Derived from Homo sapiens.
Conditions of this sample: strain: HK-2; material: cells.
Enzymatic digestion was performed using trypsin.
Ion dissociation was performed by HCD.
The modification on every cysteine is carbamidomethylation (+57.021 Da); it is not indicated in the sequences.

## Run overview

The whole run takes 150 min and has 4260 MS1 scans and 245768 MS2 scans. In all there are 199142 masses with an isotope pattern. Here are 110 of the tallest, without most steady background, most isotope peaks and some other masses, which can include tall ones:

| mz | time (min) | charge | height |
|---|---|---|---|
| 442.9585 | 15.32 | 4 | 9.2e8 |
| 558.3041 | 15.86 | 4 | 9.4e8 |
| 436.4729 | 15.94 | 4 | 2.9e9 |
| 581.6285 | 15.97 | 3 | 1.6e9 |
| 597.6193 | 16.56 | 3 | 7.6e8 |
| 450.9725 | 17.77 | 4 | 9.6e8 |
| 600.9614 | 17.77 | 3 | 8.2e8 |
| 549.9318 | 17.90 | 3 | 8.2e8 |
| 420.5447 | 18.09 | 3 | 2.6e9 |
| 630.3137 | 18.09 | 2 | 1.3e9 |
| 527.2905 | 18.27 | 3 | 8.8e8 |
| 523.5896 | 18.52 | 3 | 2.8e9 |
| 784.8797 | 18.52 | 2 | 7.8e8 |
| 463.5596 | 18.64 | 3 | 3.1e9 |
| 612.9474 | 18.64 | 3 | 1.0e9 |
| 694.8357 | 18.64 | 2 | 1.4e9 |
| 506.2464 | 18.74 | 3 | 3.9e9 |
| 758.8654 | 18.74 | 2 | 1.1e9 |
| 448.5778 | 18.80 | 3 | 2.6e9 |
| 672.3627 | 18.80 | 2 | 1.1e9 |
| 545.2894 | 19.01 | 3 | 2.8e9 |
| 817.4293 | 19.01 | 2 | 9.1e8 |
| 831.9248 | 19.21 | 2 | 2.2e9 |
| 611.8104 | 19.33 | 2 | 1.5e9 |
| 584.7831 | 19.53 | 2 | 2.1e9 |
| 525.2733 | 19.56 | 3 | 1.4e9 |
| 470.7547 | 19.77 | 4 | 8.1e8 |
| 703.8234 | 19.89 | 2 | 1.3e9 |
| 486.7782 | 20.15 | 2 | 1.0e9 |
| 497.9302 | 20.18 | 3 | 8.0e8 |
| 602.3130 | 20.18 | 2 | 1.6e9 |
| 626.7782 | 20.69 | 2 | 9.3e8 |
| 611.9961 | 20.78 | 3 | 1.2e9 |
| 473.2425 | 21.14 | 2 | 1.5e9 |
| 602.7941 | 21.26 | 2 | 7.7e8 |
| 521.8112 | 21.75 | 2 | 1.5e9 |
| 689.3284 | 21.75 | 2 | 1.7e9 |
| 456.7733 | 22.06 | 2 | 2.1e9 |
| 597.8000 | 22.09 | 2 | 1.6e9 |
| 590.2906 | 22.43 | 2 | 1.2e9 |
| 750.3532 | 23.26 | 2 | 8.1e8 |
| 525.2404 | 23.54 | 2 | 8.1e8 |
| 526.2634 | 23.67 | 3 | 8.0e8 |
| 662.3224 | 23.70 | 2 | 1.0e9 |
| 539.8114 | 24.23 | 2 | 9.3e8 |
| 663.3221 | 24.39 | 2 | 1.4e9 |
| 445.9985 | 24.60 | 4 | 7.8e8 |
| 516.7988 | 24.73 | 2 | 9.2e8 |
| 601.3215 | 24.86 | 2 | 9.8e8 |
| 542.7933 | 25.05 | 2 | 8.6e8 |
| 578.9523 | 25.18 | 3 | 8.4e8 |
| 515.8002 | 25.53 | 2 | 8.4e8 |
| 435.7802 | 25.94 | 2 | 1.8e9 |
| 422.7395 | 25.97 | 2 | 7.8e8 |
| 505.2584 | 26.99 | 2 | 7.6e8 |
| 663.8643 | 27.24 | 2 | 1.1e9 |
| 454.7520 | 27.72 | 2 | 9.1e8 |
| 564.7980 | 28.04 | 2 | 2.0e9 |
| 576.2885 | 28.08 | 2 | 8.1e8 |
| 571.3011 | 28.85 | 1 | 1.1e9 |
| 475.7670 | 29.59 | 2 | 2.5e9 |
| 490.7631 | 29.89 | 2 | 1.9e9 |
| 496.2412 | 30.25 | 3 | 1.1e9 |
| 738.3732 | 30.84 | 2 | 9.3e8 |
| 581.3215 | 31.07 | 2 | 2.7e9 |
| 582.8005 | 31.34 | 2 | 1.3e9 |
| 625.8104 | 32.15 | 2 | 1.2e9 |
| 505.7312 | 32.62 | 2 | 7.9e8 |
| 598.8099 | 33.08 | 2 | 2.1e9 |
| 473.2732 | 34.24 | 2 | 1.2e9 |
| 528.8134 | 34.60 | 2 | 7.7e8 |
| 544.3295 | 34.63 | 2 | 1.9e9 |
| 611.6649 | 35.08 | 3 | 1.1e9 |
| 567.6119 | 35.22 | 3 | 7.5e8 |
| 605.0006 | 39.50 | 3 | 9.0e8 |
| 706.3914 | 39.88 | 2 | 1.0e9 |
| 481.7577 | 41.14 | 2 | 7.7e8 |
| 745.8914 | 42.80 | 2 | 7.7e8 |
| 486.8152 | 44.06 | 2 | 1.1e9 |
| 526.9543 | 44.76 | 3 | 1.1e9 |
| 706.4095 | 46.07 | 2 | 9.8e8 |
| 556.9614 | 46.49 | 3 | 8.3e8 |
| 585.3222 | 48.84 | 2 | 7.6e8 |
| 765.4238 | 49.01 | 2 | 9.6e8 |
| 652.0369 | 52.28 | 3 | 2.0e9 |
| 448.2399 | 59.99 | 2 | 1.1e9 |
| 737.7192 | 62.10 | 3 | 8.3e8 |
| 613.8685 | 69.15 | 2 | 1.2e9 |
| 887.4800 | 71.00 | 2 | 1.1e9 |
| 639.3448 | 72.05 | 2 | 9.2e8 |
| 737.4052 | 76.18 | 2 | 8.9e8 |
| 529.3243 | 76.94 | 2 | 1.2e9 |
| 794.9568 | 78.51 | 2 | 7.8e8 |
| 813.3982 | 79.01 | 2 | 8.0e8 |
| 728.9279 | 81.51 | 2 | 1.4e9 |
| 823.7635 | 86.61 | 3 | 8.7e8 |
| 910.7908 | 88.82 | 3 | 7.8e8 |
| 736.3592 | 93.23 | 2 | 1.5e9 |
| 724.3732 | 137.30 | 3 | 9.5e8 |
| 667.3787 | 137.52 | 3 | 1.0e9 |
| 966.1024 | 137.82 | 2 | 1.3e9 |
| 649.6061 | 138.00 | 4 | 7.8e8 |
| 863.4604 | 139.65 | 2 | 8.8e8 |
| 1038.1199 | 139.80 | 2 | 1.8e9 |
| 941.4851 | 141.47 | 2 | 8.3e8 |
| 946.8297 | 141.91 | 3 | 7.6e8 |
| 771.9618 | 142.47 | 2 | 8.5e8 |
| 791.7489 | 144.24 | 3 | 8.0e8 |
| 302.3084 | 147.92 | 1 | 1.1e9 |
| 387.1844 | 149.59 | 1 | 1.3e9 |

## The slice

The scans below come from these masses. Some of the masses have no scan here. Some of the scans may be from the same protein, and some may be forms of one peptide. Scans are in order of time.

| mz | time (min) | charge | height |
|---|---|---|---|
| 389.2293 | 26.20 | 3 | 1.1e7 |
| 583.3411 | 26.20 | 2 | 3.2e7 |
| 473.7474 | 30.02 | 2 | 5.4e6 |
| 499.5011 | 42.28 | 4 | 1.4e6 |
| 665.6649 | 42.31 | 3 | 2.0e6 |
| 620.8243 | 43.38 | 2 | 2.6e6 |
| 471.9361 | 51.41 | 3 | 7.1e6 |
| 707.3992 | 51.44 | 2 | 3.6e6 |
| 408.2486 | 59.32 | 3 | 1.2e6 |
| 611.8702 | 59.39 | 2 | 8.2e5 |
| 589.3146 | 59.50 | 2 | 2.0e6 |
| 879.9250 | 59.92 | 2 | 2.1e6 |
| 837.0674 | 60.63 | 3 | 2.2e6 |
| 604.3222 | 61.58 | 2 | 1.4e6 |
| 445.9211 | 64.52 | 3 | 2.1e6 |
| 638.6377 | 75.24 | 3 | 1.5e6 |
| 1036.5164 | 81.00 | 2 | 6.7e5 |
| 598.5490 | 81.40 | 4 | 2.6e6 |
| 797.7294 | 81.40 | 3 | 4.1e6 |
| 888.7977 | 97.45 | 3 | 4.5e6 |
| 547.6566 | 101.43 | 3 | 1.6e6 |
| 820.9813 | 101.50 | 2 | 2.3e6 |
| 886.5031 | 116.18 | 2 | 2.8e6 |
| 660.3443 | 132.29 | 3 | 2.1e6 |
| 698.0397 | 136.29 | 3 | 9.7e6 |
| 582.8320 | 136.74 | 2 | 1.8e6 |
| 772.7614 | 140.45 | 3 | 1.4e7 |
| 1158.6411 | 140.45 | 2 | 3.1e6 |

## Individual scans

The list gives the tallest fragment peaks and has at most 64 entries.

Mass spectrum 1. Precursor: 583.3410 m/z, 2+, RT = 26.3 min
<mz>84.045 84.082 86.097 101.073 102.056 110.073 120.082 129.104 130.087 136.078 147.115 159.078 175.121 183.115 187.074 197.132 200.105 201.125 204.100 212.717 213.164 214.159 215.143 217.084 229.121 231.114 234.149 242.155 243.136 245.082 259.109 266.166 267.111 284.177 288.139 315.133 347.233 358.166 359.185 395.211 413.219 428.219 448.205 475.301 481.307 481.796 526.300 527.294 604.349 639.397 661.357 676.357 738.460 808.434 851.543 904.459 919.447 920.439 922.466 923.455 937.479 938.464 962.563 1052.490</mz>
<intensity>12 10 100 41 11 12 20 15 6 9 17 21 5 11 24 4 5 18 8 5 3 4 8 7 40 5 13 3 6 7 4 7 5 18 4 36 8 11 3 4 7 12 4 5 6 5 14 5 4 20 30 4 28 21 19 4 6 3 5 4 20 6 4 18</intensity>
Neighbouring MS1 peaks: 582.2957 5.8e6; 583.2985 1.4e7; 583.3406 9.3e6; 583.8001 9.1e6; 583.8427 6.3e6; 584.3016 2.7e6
Match: DAQIVIIEHK - secure
Identified fragments: immonium E-18 84.045, immonium K-17 84.082, immonium L/I 86.097, immonium Q 101.073, immonium E 102.056, immonium H 110.073, y(1)-18 129.104, y(1)-17 130.087, y(1) 147.115, a(2) 159.078, b(2) 187.074, y(2)-18 266.166, y(2) 284.177, b(3) 315.133, y(3)-18 395.211, y(3) 413.219, b(4) 428.219, y(8)-17^2 481.796, y(4) 526.300, b(5) 527.294, y(5) 639.397, y(6) 738.460, y(7) 851.543

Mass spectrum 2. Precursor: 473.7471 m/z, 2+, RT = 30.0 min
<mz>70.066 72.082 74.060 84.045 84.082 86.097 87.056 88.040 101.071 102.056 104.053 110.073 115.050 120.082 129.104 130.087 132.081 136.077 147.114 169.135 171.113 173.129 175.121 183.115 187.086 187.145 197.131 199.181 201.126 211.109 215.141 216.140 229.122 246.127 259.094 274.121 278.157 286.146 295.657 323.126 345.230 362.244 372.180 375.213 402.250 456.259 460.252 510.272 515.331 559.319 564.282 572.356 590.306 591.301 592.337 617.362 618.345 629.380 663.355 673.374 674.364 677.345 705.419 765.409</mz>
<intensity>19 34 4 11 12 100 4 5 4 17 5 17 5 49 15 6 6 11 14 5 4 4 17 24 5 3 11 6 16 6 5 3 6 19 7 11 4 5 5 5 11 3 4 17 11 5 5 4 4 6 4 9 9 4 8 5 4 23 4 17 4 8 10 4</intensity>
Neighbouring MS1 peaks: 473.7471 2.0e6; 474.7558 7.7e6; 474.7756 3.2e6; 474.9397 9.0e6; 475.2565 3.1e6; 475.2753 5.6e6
Match: SWNVDGLR - favoured
Identified fragments: immonium V 72.082, immonium L/I 86.097, immonium N 87.056, immonium D 88.040, y(1) 175.121, a(2) 246.127, b(2) 274.121, y(3) 345.230, y(4) 460.252, y(5) 559.319, y(6) 673.374

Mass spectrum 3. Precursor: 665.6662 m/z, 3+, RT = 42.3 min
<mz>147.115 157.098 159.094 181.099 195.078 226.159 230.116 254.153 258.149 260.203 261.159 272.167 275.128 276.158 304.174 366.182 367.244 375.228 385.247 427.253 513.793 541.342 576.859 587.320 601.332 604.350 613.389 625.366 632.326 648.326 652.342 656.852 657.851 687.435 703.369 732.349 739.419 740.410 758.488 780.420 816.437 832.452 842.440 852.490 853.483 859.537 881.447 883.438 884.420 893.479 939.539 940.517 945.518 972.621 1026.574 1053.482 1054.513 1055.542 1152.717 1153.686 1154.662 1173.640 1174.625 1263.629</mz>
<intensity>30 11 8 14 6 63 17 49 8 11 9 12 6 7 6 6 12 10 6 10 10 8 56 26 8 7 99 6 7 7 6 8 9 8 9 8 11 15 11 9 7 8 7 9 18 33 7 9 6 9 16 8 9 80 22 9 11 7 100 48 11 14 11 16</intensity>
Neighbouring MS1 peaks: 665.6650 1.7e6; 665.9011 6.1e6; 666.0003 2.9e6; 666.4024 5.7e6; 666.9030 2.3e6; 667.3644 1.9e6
Match: TQEVHHPICAFWDLNK - probable
Identified fragments: y(1) 147.115, immonium W 159.094, b(2) 230.116, y(2) 261.159, y(10)^2 632.326, b(6) 732.349, y(14)^2 883.438, y(8) 1053.482, y(10) 1263.629

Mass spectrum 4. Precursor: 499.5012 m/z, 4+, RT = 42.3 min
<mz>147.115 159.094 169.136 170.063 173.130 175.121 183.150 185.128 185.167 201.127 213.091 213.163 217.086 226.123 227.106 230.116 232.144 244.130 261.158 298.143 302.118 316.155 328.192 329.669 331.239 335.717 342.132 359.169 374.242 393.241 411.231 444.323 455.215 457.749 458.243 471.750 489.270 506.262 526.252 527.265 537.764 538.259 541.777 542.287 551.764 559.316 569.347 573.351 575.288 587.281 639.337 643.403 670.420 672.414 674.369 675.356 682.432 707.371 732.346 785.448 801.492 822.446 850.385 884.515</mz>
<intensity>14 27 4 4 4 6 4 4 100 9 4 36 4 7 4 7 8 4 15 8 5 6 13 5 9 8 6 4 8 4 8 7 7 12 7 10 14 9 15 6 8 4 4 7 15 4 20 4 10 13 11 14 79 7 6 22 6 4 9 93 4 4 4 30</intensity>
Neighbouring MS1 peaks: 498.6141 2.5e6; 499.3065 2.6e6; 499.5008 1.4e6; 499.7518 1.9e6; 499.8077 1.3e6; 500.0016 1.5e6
Same neutral mass as scan 3, in a different charge state and at about the same time. Shared peaks include scan 3's b(2), b(6), y(1) and y(2).
Match: TQEVHHPICAFWDLNK - secure
Identified fragments: y(1) 147.115, immonium W 159.094, b(2)-17 213.091, b(2) 230.116, y(2)-17 244.130, y(2) 261.158, b(5)^2 298.143, y(5)-17^2 329.669, b(3)-17 342.132, y(3) 374.242, b(8)^2 471.750, y(4) 489.270, b(9)^2 551.764, b(10)^2 587.281, y(5) 675.356, b(6) 732.346
Looks chimeric with: IVDPEIALK, 2+, precursor 499.31. Ions: b(2) 213.163, b(3) 328.192, y(3) 331.239, y(4) 444.323, y(6) 670.420, y(7) 785.448, y(8) 884.515

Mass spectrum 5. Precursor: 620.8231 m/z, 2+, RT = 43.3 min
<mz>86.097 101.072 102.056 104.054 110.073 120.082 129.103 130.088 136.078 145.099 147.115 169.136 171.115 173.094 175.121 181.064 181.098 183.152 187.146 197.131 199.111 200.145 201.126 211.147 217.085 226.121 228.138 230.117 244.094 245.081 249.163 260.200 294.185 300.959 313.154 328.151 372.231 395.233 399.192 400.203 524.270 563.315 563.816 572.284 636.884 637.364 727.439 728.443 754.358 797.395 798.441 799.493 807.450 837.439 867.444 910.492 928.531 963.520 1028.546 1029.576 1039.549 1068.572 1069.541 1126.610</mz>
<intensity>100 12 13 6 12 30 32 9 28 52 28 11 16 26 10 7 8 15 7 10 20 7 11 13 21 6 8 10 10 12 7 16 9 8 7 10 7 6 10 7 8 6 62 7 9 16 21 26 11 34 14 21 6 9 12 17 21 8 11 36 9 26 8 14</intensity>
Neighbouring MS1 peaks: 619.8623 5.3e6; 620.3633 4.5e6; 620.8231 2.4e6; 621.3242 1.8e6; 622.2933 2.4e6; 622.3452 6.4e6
Match: TAGTICLETFK - secure
Identified fragments: immonium L/I 86.097, immonium E 102.056, immonium F 120.082, y(1)-18 129.103, y(1)-17 130.088, a(2) 145.099, y(1) 147.115, b(2) 173.094, b(3) 230.117, y(2) 294.185, b(4)-18 313.154, y(3) 395.233, y(5) 637.364, y(6) 797.395, y(7) 910.492

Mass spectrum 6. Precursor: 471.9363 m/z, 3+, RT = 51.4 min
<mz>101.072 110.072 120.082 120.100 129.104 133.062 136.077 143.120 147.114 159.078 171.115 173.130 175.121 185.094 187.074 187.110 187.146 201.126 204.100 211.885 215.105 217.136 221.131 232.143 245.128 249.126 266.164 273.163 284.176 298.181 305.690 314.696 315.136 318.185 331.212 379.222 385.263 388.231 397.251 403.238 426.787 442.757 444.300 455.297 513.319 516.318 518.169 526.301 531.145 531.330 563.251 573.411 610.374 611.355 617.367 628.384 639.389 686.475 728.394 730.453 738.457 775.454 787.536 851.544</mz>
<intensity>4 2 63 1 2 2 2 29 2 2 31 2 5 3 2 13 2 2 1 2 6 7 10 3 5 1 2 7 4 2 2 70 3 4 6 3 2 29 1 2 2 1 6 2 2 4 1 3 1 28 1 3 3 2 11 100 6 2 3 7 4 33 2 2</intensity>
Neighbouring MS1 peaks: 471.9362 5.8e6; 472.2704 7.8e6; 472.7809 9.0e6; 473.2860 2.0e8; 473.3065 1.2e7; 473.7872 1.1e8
Compared with scan 1, the neutral mass is about 248.12 Da heavier. Shared peaks include scan 1's y(1), y(2), y(4), y(5), y(6) and y(7). Shifted by that mass: that scan's b(3) to 563.251 (b(5) here).
Match: TFDAQIVIIEHK - secure
Identified fragments: immonium Q 101.072, immonium H 110.072, immonium F 120.082, y(1)-18 129.104, y(1) 147.114, a(2) 221.131, b(2) 249.126, y(2)-18 266.164, y(2) 284.176, y(4) 526.301, b(5) 563.251, y(5) 639.389, y(6) 738.457, y(7) 851.544

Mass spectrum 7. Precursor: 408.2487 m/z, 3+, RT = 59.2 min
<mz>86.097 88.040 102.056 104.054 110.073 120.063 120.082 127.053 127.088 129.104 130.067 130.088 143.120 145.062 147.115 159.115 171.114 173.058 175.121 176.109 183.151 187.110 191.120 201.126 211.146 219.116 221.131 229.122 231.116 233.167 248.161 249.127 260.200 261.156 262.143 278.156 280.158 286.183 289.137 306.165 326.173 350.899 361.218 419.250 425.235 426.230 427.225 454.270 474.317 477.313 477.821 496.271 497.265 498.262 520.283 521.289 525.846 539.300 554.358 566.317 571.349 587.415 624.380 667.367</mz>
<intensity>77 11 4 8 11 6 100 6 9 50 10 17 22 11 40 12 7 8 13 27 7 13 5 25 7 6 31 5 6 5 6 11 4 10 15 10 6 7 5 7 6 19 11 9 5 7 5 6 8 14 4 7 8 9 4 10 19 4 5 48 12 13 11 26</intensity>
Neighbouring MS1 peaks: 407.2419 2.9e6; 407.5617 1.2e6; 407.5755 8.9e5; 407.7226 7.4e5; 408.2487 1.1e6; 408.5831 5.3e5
Match: DGPIRLPIVDK - secure
Identified fragments: immonium L/I 86.097, a(1) 88.040, y(1)-18 129.104, y(1)-17 130.088, a(2) 145.062, y(1) 147.115, b(2) 173.058, y(2) 262.143, y(5)^2 286.183, y(9)^3 350.899, y(3) 361.218, y(8)^2 477.313, b(5)-18 521.289, y(9)^2 525.846, b(5) 539.300, y(10)^2 554.358, y(5) 571.349

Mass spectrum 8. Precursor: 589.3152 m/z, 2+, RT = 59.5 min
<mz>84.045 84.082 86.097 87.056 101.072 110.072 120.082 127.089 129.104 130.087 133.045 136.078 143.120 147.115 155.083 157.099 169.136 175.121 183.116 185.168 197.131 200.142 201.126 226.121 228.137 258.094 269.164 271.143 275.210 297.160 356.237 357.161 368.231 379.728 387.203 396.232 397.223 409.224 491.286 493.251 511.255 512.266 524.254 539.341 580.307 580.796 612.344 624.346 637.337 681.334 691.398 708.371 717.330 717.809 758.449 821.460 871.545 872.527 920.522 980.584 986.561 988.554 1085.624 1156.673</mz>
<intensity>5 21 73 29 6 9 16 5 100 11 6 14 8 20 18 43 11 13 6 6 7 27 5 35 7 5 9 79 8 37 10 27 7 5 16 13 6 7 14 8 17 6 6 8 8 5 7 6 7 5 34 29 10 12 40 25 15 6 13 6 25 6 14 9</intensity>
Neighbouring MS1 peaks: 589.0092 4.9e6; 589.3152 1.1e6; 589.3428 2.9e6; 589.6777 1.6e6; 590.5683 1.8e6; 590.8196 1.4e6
Match: CPVIAIDSFR - secure
Identified fragments: immonium L/I 86.097, immonium F 120.082, a(1) 133.045, y(1) 175.121, b(2) 258.094, b(3) 357.161, y(3) 409.224, y(4) 524.254, p-18^2 580.307, p-17^2 580.796, y(5) 637.337, y(6) 708.371, y(7) 821.460, y(8) 920.522

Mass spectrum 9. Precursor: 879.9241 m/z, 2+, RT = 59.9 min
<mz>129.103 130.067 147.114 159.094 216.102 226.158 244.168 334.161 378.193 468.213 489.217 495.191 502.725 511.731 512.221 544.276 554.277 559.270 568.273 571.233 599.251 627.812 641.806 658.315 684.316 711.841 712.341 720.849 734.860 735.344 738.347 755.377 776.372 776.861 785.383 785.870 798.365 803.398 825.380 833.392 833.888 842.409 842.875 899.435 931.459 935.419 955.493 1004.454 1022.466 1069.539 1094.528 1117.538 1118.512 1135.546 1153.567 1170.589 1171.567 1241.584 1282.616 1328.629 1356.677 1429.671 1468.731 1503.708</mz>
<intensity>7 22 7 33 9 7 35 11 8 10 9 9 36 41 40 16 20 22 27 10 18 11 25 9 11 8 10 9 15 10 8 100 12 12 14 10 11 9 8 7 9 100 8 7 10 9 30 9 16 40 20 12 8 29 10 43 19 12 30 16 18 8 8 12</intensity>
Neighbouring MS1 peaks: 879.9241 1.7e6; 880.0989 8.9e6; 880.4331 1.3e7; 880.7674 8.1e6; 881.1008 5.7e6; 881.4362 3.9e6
Match: ESLTSFYQEEIQER - probable
Identified fragments: y(6)-18 785.383, y(6) 803.398, y(7) 931.459, y(8) 1094.528, y(9) 1241.584, y(10) 1328.629, y(11) 1429.671

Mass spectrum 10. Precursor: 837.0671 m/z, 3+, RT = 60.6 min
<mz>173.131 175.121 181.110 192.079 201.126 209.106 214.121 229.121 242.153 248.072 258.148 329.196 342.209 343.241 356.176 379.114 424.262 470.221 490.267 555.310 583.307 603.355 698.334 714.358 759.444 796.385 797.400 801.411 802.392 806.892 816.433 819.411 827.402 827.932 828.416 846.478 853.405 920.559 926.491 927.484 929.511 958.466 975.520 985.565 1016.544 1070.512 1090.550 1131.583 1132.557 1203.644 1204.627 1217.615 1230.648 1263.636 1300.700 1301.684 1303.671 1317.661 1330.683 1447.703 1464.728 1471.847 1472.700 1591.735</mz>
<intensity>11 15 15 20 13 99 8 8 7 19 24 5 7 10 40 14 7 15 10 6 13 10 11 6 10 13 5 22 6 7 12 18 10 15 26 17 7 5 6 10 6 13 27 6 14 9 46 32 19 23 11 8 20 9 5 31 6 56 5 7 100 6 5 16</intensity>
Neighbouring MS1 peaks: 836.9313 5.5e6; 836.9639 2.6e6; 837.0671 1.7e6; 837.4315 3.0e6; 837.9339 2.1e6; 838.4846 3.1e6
Match: SCMIVNVNPCASTYDETLHVAK - uncertain
Identified fragments: y(2)-17 201.126, b(2) 248.072, b(3) 379.114, y(14)^2 796.385, y(15)^2 853.405, y(11) 1263.636
Looks chimeric with: AHFNLDESGVLSLDR, 2+, precursor 836.93. Ions: y(1) 175.121, b(2) 209.106, b(3) 356.176, b(4) 470.221, y(4) 490.267, b(5) 583.307, y(5) 603.355, b(6) 698.334, y(7) 759.444, y(8) 846.478, y(9) 975.520, y(10) 1090.550

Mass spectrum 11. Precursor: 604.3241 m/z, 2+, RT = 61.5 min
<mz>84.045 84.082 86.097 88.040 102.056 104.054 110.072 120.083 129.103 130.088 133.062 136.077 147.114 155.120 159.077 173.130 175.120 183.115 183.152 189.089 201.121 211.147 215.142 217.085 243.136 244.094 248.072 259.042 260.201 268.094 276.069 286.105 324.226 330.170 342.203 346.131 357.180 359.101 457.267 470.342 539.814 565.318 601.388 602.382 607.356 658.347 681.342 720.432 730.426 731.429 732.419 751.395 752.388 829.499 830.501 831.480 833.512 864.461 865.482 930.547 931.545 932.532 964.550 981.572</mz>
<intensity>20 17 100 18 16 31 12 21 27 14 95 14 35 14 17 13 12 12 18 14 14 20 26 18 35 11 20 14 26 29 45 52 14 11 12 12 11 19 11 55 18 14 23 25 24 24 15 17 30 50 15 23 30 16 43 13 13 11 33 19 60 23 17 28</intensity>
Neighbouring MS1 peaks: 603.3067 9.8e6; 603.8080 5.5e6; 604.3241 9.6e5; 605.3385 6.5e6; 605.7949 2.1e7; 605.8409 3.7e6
Match: TDEFLQLDVK - probable
Identified fragments: immonium E-18 84.045, immonium K-17 84.082, immonium L/I 86.097, immonium D 88.040, immonium E 102.056, immonium F 120.083, y(1)-18 129.103, y(1)-17 130.088, y(1) 147.114, a(2) 189.089, b(2) 217.085, b(3) 346.131, y(4)-17 457.267

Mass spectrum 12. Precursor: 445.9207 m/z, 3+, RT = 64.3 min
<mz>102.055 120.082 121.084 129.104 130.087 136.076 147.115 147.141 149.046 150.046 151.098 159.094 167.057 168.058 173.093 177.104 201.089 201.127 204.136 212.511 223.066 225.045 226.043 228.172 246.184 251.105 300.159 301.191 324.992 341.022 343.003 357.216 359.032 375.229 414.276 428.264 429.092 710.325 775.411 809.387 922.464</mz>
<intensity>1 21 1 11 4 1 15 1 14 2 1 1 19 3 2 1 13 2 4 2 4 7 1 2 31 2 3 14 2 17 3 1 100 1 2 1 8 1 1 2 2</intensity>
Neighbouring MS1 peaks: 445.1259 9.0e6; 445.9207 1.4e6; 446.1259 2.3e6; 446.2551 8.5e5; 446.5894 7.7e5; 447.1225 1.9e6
Match: FGDFKDVLIPGK - secure
Identified fragments: immonium F 120.082, immonium F M+1 121.084, y(1)-18 129.104, y(1)-17 130.087, y(1) 147.115, y(3)^2 151.098, a(2) 177.104, y(2) 204.136, y(3) 301.191, y(4) 414.276, b(6) 710.325, b(7) 809.387, b(8) 922.464

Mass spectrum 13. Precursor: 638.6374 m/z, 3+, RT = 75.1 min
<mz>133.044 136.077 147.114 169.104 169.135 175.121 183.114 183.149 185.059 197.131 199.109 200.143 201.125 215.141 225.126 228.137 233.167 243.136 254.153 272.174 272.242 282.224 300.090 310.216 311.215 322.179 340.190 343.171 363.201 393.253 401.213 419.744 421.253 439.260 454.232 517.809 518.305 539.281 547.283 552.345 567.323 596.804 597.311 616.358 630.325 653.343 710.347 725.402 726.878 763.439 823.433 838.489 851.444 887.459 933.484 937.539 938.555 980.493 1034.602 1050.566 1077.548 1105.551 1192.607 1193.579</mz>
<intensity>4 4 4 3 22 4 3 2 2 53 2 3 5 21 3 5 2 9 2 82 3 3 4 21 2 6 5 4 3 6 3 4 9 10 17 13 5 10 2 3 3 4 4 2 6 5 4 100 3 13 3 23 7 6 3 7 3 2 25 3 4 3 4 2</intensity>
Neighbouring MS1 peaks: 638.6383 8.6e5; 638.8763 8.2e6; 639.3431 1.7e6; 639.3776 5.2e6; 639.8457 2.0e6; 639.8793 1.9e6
Match: DDCAFLSAFGDVSKPER - favoured
Identified fragments: immonium C(cam) 133.044, y(1) 175.121, y(3) 401.213, y(11)^2 596.804, y(11)^2 M+1 597.311, y(12)^2 653.343, y(13)^2 726.878, y(8) 887.459, y(10) 1105.551, y(11) 1192.607

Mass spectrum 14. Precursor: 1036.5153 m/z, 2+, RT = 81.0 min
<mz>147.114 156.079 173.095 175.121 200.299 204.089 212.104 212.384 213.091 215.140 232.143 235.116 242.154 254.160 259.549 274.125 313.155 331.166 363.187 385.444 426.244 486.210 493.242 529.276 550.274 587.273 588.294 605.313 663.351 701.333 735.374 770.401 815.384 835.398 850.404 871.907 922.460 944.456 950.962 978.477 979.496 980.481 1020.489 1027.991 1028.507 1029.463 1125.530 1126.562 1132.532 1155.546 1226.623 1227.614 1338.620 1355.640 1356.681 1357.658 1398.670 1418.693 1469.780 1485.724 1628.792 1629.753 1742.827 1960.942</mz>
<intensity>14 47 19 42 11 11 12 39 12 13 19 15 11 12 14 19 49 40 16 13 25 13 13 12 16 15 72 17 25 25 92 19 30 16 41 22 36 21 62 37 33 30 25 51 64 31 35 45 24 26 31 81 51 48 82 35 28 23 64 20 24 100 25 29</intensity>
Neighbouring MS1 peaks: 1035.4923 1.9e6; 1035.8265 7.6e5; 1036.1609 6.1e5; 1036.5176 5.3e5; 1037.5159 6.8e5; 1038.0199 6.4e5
Against scan 5, this peptide measures about 831.38 Da heavier. The peaks in common include scan 5's b(2). Moved by the same mass: that scan's y(3) to 1226.623 (y(10) here), y(6) to 1628.792 (y(13) here).
Match: TAGTICLETFKDFPQMGR - secure
Identified fragments: b(2) 173.095, y(1) 175.121, b(3)-18 212.104, y(2) 232.143, b(4)-18 313.155, b(4) 331.166, y(3) 363.187, b(5)-18 426.244, y(5) 588.294, y(6) 735.374, y(7) 850.404, y(8) 978.477, p-17^2 1027.991, y(9) 1125.530, y(10) 1226.623, y(11)-17 1338.620, y(11) 1355.640, y(13) 1628.792

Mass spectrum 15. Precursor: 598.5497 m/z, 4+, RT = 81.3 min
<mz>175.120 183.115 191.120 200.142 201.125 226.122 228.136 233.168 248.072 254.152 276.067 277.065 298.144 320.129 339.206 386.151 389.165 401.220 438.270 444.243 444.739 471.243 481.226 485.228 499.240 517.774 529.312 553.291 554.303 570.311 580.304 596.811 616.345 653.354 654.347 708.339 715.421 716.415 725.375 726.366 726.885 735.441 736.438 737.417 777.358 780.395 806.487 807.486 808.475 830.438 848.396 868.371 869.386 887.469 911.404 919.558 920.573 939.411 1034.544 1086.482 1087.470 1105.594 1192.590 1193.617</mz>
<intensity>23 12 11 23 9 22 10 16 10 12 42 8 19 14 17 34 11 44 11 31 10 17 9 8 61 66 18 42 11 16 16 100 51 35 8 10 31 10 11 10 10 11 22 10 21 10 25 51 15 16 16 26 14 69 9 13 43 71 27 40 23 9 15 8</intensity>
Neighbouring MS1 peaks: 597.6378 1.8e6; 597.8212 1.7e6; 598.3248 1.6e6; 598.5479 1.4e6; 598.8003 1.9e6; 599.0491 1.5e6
Match: NILHDDCAFLSAFGDVSKPER - secure
Identified fragments: y(1) 175.120, internal LS-18 183.115, a(2) 200.142, internal LS 201.125, b(2) 228.136, internal DC-28 248.072, internal DC 276.067, internal FGD 320.129, y(3) 401.220, y(8)^2 444.243, y(9)^2 517.774, y(4) 529.312, y(10)^2 553.291, y(11)^2 596.811, y(5) 616.345, y(12)^2 653.354, b(6) 708.339, y(6) 715.421, y(13)^2 726.885, y(7) 830.438, b(7) 868.371, y(8) 887.469, b(8) 939.411, y(9) 1034.544, b(9) 1086.482, y(10) 1105.594, y(11) 1192.590

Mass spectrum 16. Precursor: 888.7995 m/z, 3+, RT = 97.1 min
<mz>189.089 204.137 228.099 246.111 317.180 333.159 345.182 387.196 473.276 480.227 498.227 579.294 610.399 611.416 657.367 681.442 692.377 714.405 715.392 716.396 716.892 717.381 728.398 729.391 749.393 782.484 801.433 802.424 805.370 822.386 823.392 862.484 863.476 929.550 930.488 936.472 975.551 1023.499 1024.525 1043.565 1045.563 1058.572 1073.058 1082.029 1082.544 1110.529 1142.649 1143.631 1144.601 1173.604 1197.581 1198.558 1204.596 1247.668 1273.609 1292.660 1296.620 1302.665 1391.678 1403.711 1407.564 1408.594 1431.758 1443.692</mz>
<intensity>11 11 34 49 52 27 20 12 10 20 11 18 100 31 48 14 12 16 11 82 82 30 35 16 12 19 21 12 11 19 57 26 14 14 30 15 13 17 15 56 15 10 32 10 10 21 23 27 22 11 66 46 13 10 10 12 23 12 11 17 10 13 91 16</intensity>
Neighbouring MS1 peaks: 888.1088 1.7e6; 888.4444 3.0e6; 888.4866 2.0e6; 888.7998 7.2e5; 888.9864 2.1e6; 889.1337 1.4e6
Match: HNVEVLGILSDDVETDTVAPGENLK - probable
Identified fragments: b(4) 480.227, b(5) 579.294, y(6) 657.367, b(6) 692.377, y(7) 728.398, b(7) 749.393, b(8) 862.484, b(9) 975.551, b(10)-17 1045.563, y(11) 1144.601, y(12) 1273.609, b(12) 1292.660
Looks chimeric with: TSGVPSGFNFTAPPVLGK, 2+, precursor 888.48. Ions: b(2) 189.089, y(2) 204.137, b(3) 246.111, b(4) 345.182, y(6) 610.399, y(8) 782.484, y(9) 929.550

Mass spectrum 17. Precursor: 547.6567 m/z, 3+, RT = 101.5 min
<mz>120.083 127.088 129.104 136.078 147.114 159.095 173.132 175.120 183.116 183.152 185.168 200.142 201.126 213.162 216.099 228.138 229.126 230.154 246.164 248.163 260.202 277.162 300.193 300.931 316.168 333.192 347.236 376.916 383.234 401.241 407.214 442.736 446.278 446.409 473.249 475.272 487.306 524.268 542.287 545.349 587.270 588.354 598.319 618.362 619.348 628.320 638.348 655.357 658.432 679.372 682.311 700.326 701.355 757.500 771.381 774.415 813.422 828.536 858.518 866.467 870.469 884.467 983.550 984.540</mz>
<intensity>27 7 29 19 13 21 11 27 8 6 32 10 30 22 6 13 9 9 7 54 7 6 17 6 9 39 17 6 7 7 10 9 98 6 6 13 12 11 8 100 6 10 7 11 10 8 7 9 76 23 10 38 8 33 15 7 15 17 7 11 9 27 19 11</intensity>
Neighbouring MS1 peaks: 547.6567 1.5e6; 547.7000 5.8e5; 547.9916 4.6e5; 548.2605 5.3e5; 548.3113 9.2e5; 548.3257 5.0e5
Match: IGGASQADLAVLVISAR - secure
Identified fragments: internal IS-28 173.132, y(1) 175.120, internal IS-18 183.116, internal VL-28 185.168, a(3) 200.142, internal IS 201.126, internal VL 213.162, internal SQ 216.099, b(3) 228.138, internal VIS 300.193, y(3)-17 316.168, y(3) 333.192, y(4) 446.278, y(5) 545.349, y(6) 658.432, b(8)-18 682.311, b(8) 700.326, y(7) 757.500, b(9) 813.422, y(8) 828.536, b(10) 884.467

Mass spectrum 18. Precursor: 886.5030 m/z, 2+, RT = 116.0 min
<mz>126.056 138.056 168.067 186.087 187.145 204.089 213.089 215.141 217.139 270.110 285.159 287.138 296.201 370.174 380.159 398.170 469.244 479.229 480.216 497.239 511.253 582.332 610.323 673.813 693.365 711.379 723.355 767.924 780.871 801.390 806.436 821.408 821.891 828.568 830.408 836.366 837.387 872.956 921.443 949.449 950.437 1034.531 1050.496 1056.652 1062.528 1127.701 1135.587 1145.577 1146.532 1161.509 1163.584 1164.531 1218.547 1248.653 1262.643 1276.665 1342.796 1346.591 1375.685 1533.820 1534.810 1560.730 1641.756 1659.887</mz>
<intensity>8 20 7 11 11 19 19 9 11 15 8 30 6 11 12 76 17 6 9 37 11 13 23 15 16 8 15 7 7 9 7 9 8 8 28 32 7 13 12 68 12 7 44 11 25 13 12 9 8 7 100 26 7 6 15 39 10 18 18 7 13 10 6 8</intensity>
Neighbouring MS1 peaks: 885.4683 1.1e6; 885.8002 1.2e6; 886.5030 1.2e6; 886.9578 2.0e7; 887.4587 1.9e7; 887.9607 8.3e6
Match: MIGGASQADLAVLVISAR - uncertain
Identified fragments: a(2) 217.139, y(10) 1056.652

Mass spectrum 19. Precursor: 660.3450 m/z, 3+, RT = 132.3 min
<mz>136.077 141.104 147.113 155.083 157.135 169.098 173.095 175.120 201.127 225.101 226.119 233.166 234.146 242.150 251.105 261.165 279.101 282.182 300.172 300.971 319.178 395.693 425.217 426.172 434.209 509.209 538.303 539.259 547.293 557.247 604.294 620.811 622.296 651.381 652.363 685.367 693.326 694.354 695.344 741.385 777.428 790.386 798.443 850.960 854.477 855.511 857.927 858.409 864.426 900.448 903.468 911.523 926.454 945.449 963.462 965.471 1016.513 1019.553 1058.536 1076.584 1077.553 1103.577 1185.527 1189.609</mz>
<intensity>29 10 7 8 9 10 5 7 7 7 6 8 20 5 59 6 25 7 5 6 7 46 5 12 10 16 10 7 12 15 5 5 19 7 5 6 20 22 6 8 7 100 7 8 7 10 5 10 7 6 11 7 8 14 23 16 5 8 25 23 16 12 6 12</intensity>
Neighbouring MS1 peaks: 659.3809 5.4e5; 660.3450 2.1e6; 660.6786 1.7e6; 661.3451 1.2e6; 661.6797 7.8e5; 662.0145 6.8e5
Match: DYFLLSHSLLPALCDSK - secure
Identified fragments: immonium Y 136.077, internal PA-28 141.104, y(1) 147.113, internal PA 169.098, internal LS 201.127, internal SH 225.101, y(2) 234.146, a(2) 251.105, b(2) 279.101, internal LPA 282.182, y(7)^2 395.693, internal LSHS 425.217, b(3) 426.172, y(4) 509.209, b(4) 539.259, y(11)^2 620.811, y(5) 622.296, y(6) 693.326, y(14)^2 777.428, y(7) 790.386, y(15)^2 850.960, b(7)-18 858.409, b(15)-18^2 864.426, y(8) 903.468, b(8)-18 945.449, b(8) 963.462, b(9)-18 1058.536, y(10) 1103.577, b(10) 1189.609

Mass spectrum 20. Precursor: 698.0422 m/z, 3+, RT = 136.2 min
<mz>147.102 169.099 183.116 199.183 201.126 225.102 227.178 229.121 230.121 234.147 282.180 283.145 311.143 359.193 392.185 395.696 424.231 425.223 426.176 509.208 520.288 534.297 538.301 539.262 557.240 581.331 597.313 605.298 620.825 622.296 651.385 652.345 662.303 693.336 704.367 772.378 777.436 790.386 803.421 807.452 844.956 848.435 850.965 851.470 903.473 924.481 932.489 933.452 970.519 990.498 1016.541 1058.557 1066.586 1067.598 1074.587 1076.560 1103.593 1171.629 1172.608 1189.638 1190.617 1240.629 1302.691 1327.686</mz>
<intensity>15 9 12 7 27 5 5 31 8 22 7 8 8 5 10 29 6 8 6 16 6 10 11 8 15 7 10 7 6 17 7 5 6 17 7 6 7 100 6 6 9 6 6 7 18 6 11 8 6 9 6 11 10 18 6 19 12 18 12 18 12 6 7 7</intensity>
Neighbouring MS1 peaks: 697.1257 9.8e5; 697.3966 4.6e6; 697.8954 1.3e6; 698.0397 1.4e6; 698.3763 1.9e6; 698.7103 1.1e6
Compared with scan 19, the neutral mass is about 113.09 Da heavier. Recurring here: scan 19's y(6), y(7), y(7)^2, y(8), y(10), y(11)^2, y(14)^2 and y(15)^2. Moved by the same mass: scan 19's b(2) to 392.185 (b(3) here), b(3) to 539.262 (b(4) here), b(4) to 652.345 (b(5) here), b(8) to 1076.560 (b(9) here).
Match: LDYFLLSHSLLPALCDSK - secure
Identified fragments: internal PA 169.099, internal LL-28 199.183, a(2) 201.126, internal SH 225.102, internal LL 227.178, b(2) 229.121, y(2) 234.147, internal YF-28 283.145, internal YF 311.143, b(3) 392.185, y(7)^2 395.696, internal YFL 424.231, y(4) 509.208, b(4) 539.262, y(11)^2 620.825, y(5) 622.296, b(5) 652.345, y(6) 693.336, y(7)-18 772.378, y(14)^2 777.436, y(7) 790.386, y(15)^2 850.965, y(15)^2 M+1 851.470, y(8) 903.473, y(16)^2 932.489, y(9) 1016.541, b(9)-18 1058.557, b(9) 1076.560, y(10) 1103.593, b(10)-18 1171.629, b(10) 1189.638, y(11) 1240.629, y(12) 1327.686

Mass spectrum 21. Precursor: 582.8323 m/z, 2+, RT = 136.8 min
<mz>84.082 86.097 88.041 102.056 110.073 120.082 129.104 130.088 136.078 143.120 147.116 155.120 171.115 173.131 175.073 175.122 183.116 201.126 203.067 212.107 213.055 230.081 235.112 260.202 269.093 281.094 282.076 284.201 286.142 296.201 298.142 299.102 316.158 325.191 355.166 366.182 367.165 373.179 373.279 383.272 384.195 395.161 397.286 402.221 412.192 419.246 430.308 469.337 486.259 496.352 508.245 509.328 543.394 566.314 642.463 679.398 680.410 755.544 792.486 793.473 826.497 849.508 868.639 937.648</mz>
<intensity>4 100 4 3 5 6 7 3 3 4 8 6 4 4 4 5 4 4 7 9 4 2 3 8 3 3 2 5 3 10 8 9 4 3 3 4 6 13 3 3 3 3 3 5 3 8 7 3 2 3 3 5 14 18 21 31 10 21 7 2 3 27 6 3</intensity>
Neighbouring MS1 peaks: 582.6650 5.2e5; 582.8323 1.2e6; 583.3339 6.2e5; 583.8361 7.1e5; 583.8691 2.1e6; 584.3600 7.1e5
Match: DSLGILFPFR - secure
Identified fragments: immonium L/I 86.097, a(1) 88.041, immonium F 120.082, internal LG-28 143.120, internal LG 171.115, internal SL-28 173.131, a(2) 175.073, y(1) 175.122, internal SL-18 183.116, internal SL 201.126, b(2) 203.067, internal LGI 284.201, b(3)-18 298.142, b(3) 316.158, b(4)-18 355.166, b(4) 373.179, internal LGIL 397.286, y(3)-17 402.221, y(3) 419.246, b(5) 486.259, y(4) 566.314, y(5) 679.398, y(6) 792.486, y(7) 849.508

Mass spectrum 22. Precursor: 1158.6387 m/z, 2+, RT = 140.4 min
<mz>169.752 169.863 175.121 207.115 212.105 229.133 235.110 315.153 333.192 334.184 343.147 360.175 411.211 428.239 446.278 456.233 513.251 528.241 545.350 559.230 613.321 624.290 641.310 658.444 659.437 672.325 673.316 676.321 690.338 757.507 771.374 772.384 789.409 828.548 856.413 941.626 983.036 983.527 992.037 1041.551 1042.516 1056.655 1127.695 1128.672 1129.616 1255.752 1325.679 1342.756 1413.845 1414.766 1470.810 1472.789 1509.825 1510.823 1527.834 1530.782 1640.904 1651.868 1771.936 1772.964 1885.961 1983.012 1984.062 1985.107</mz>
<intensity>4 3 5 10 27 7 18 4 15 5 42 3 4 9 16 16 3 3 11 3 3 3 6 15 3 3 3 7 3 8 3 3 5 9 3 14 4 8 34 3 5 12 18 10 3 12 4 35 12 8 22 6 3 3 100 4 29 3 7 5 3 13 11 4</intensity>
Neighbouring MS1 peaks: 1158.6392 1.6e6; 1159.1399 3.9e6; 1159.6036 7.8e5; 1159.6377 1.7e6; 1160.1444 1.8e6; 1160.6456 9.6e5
Against scan 17, this peptide measures about 675.31 Da heavier. Recurring here: that scan's y(1), y(3), y(4), y(5), y(6), y(7) and y(8).
Match: SFVPNMIGGASQADLAVLVISAR - secure
Identified fragments: y(1) 175.121, a(2) 207.115, internal PN 212.105, y(2)-17 229.133, b(2) 235.110, y(3) 333.192, b(3) 334.184, internal PNM 343.147, y(4) 446.278, internal PNMI 456.233, b(5)-17 528.241, y(5) 545.350, y(6) 658.444, b(6) 676.321, y(7) 757.507, b(7)-18 771.374, b(7)-17 772.384, b(7) 789.409, y(8) 828.548, y(9) 941.626, y(20)-18^2 983.036, y(20)-17^2 983.527, y(20)^2 992.037, y(10) 1056.655, y(11) 1127.695, y(12) 1255.752, y(13) 1342.756, y(14) 1413.845, y(15) 1470.810, y(16)-18 1509.825, y(16)-17 1510.823, y(16) 1527.834, b(18) 1771.936, b(20) 1984.062

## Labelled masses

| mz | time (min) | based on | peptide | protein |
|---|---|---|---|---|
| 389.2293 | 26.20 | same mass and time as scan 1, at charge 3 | DAQIVIIEHK | GSPT1 |
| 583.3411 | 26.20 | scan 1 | DAQIVIIEHK | GSPT1 |
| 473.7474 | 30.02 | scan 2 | SWNVDGLR (uncertain) | APEX1, if the peptide is right |
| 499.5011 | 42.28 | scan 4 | TQEVHHPICAFWDLNK | ADGRG6 |
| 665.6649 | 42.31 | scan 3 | TQEVHHPICAFWDLNK | ADGRG6 |
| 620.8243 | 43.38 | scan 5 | TAGTICLETFK | GSPT1 (or a close relative) |
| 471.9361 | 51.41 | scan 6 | TFDAQIVIIEHK | GSPT1 |
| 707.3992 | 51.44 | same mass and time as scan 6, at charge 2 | TFDAQIVIIEHK | GSPT1 |
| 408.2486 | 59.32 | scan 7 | DGPIRLPIVDK | GSPT1 (or a close relative) |
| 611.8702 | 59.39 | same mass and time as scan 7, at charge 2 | DGPIRLPIVDK | GSPT1 (or a close relative) |
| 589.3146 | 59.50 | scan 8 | CPVIAIDSFR | ERP44 |
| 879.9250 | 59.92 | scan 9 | ESLTSFYQEEIQER | KIF20A |
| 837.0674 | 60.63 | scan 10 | SCMIVNVNPCASTYDETLHVAK (uncertain) | KIF20A, if the peptide is right |
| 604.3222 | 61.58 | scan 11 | TDEFLQLDVK | KLHL7 |
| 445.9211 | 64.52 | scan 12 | FGDFKDVLIPGK | ERP44 |
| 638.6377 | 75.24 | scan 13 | DDCAFLSAFGDVSKPER (uncertain) | ERP44, if the peptide is right |
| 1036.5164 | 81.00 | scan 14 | TAGTICLETFKDFPQMGR | GSPT1 (or a close relative) |
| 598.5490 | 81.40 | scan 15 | NILHDDCAFLSAFGDVSKPER | ERP44 |
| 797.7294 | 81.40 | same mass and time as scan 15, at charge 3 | NILHDDCAFLSAFGDVSKPER | ERP44 |
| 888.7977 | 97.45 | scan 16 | HNVEVLGILSDDVETDTVAPGENLK | GSPT1 |
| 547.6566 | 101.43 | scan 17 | IGGASQADLAVLVISAR | GSPT1 (or a close relative) |
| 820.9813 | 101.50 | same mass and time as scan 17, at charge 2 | IGGASQADLAVLVISAR | GSPT1 (or a close relative) |
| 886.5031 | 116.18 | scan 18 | MIGGASQADLAVLVISAR (uncertain) | GSPT1 (or a close relative), if the peptide is right |
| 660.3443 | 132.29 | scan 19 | DYFLLSHSLLPALCDSK | APEX1 |
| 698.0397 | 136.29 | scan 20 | LDYFLLSHSLLPALCDSK | APEX1 |
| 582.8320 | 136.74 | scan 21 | DSLGILFPFR | SALL1 |
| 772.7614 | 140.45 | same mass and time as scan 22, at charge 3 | SFVPNMIGGASQADLAVLVISAR | GSPT1 (or a close relative) |
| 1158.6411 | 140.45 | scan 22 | SFVPNMIGGASQADLAVLVISAR | GSPT1 (or a close relative) |

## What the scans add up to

- Scans 1, 5, 6, 7, 14, 16, 17 and 22: 8 peptides of Eukaryotic peptide chain release factor GTP-binding subunit ERF3A (GSPT1, P15170). These scans cover residues 164-186, 299-309, 339-363, 392-403 and 459-476 of its 499 residues. 5 of the peptides could also come from a close relative. Scan 18 may belong here too.
- Scans 8, 12 and 15: 3 peptides of Endoplasmic reticulum resident protein 44 (ERP44, Q9BS26). These scans cover residues 183-203, 318-327 and 332-343 of its 406 residues. Scan 13 may belong here too.
- Scans 19 and 20: 2 peptides of DNA repair nuclease/redox regulator APEX1 (APEX1, P27695). These scans cover residues 282-299 of its 318 residues. Scan 2 may belong here too.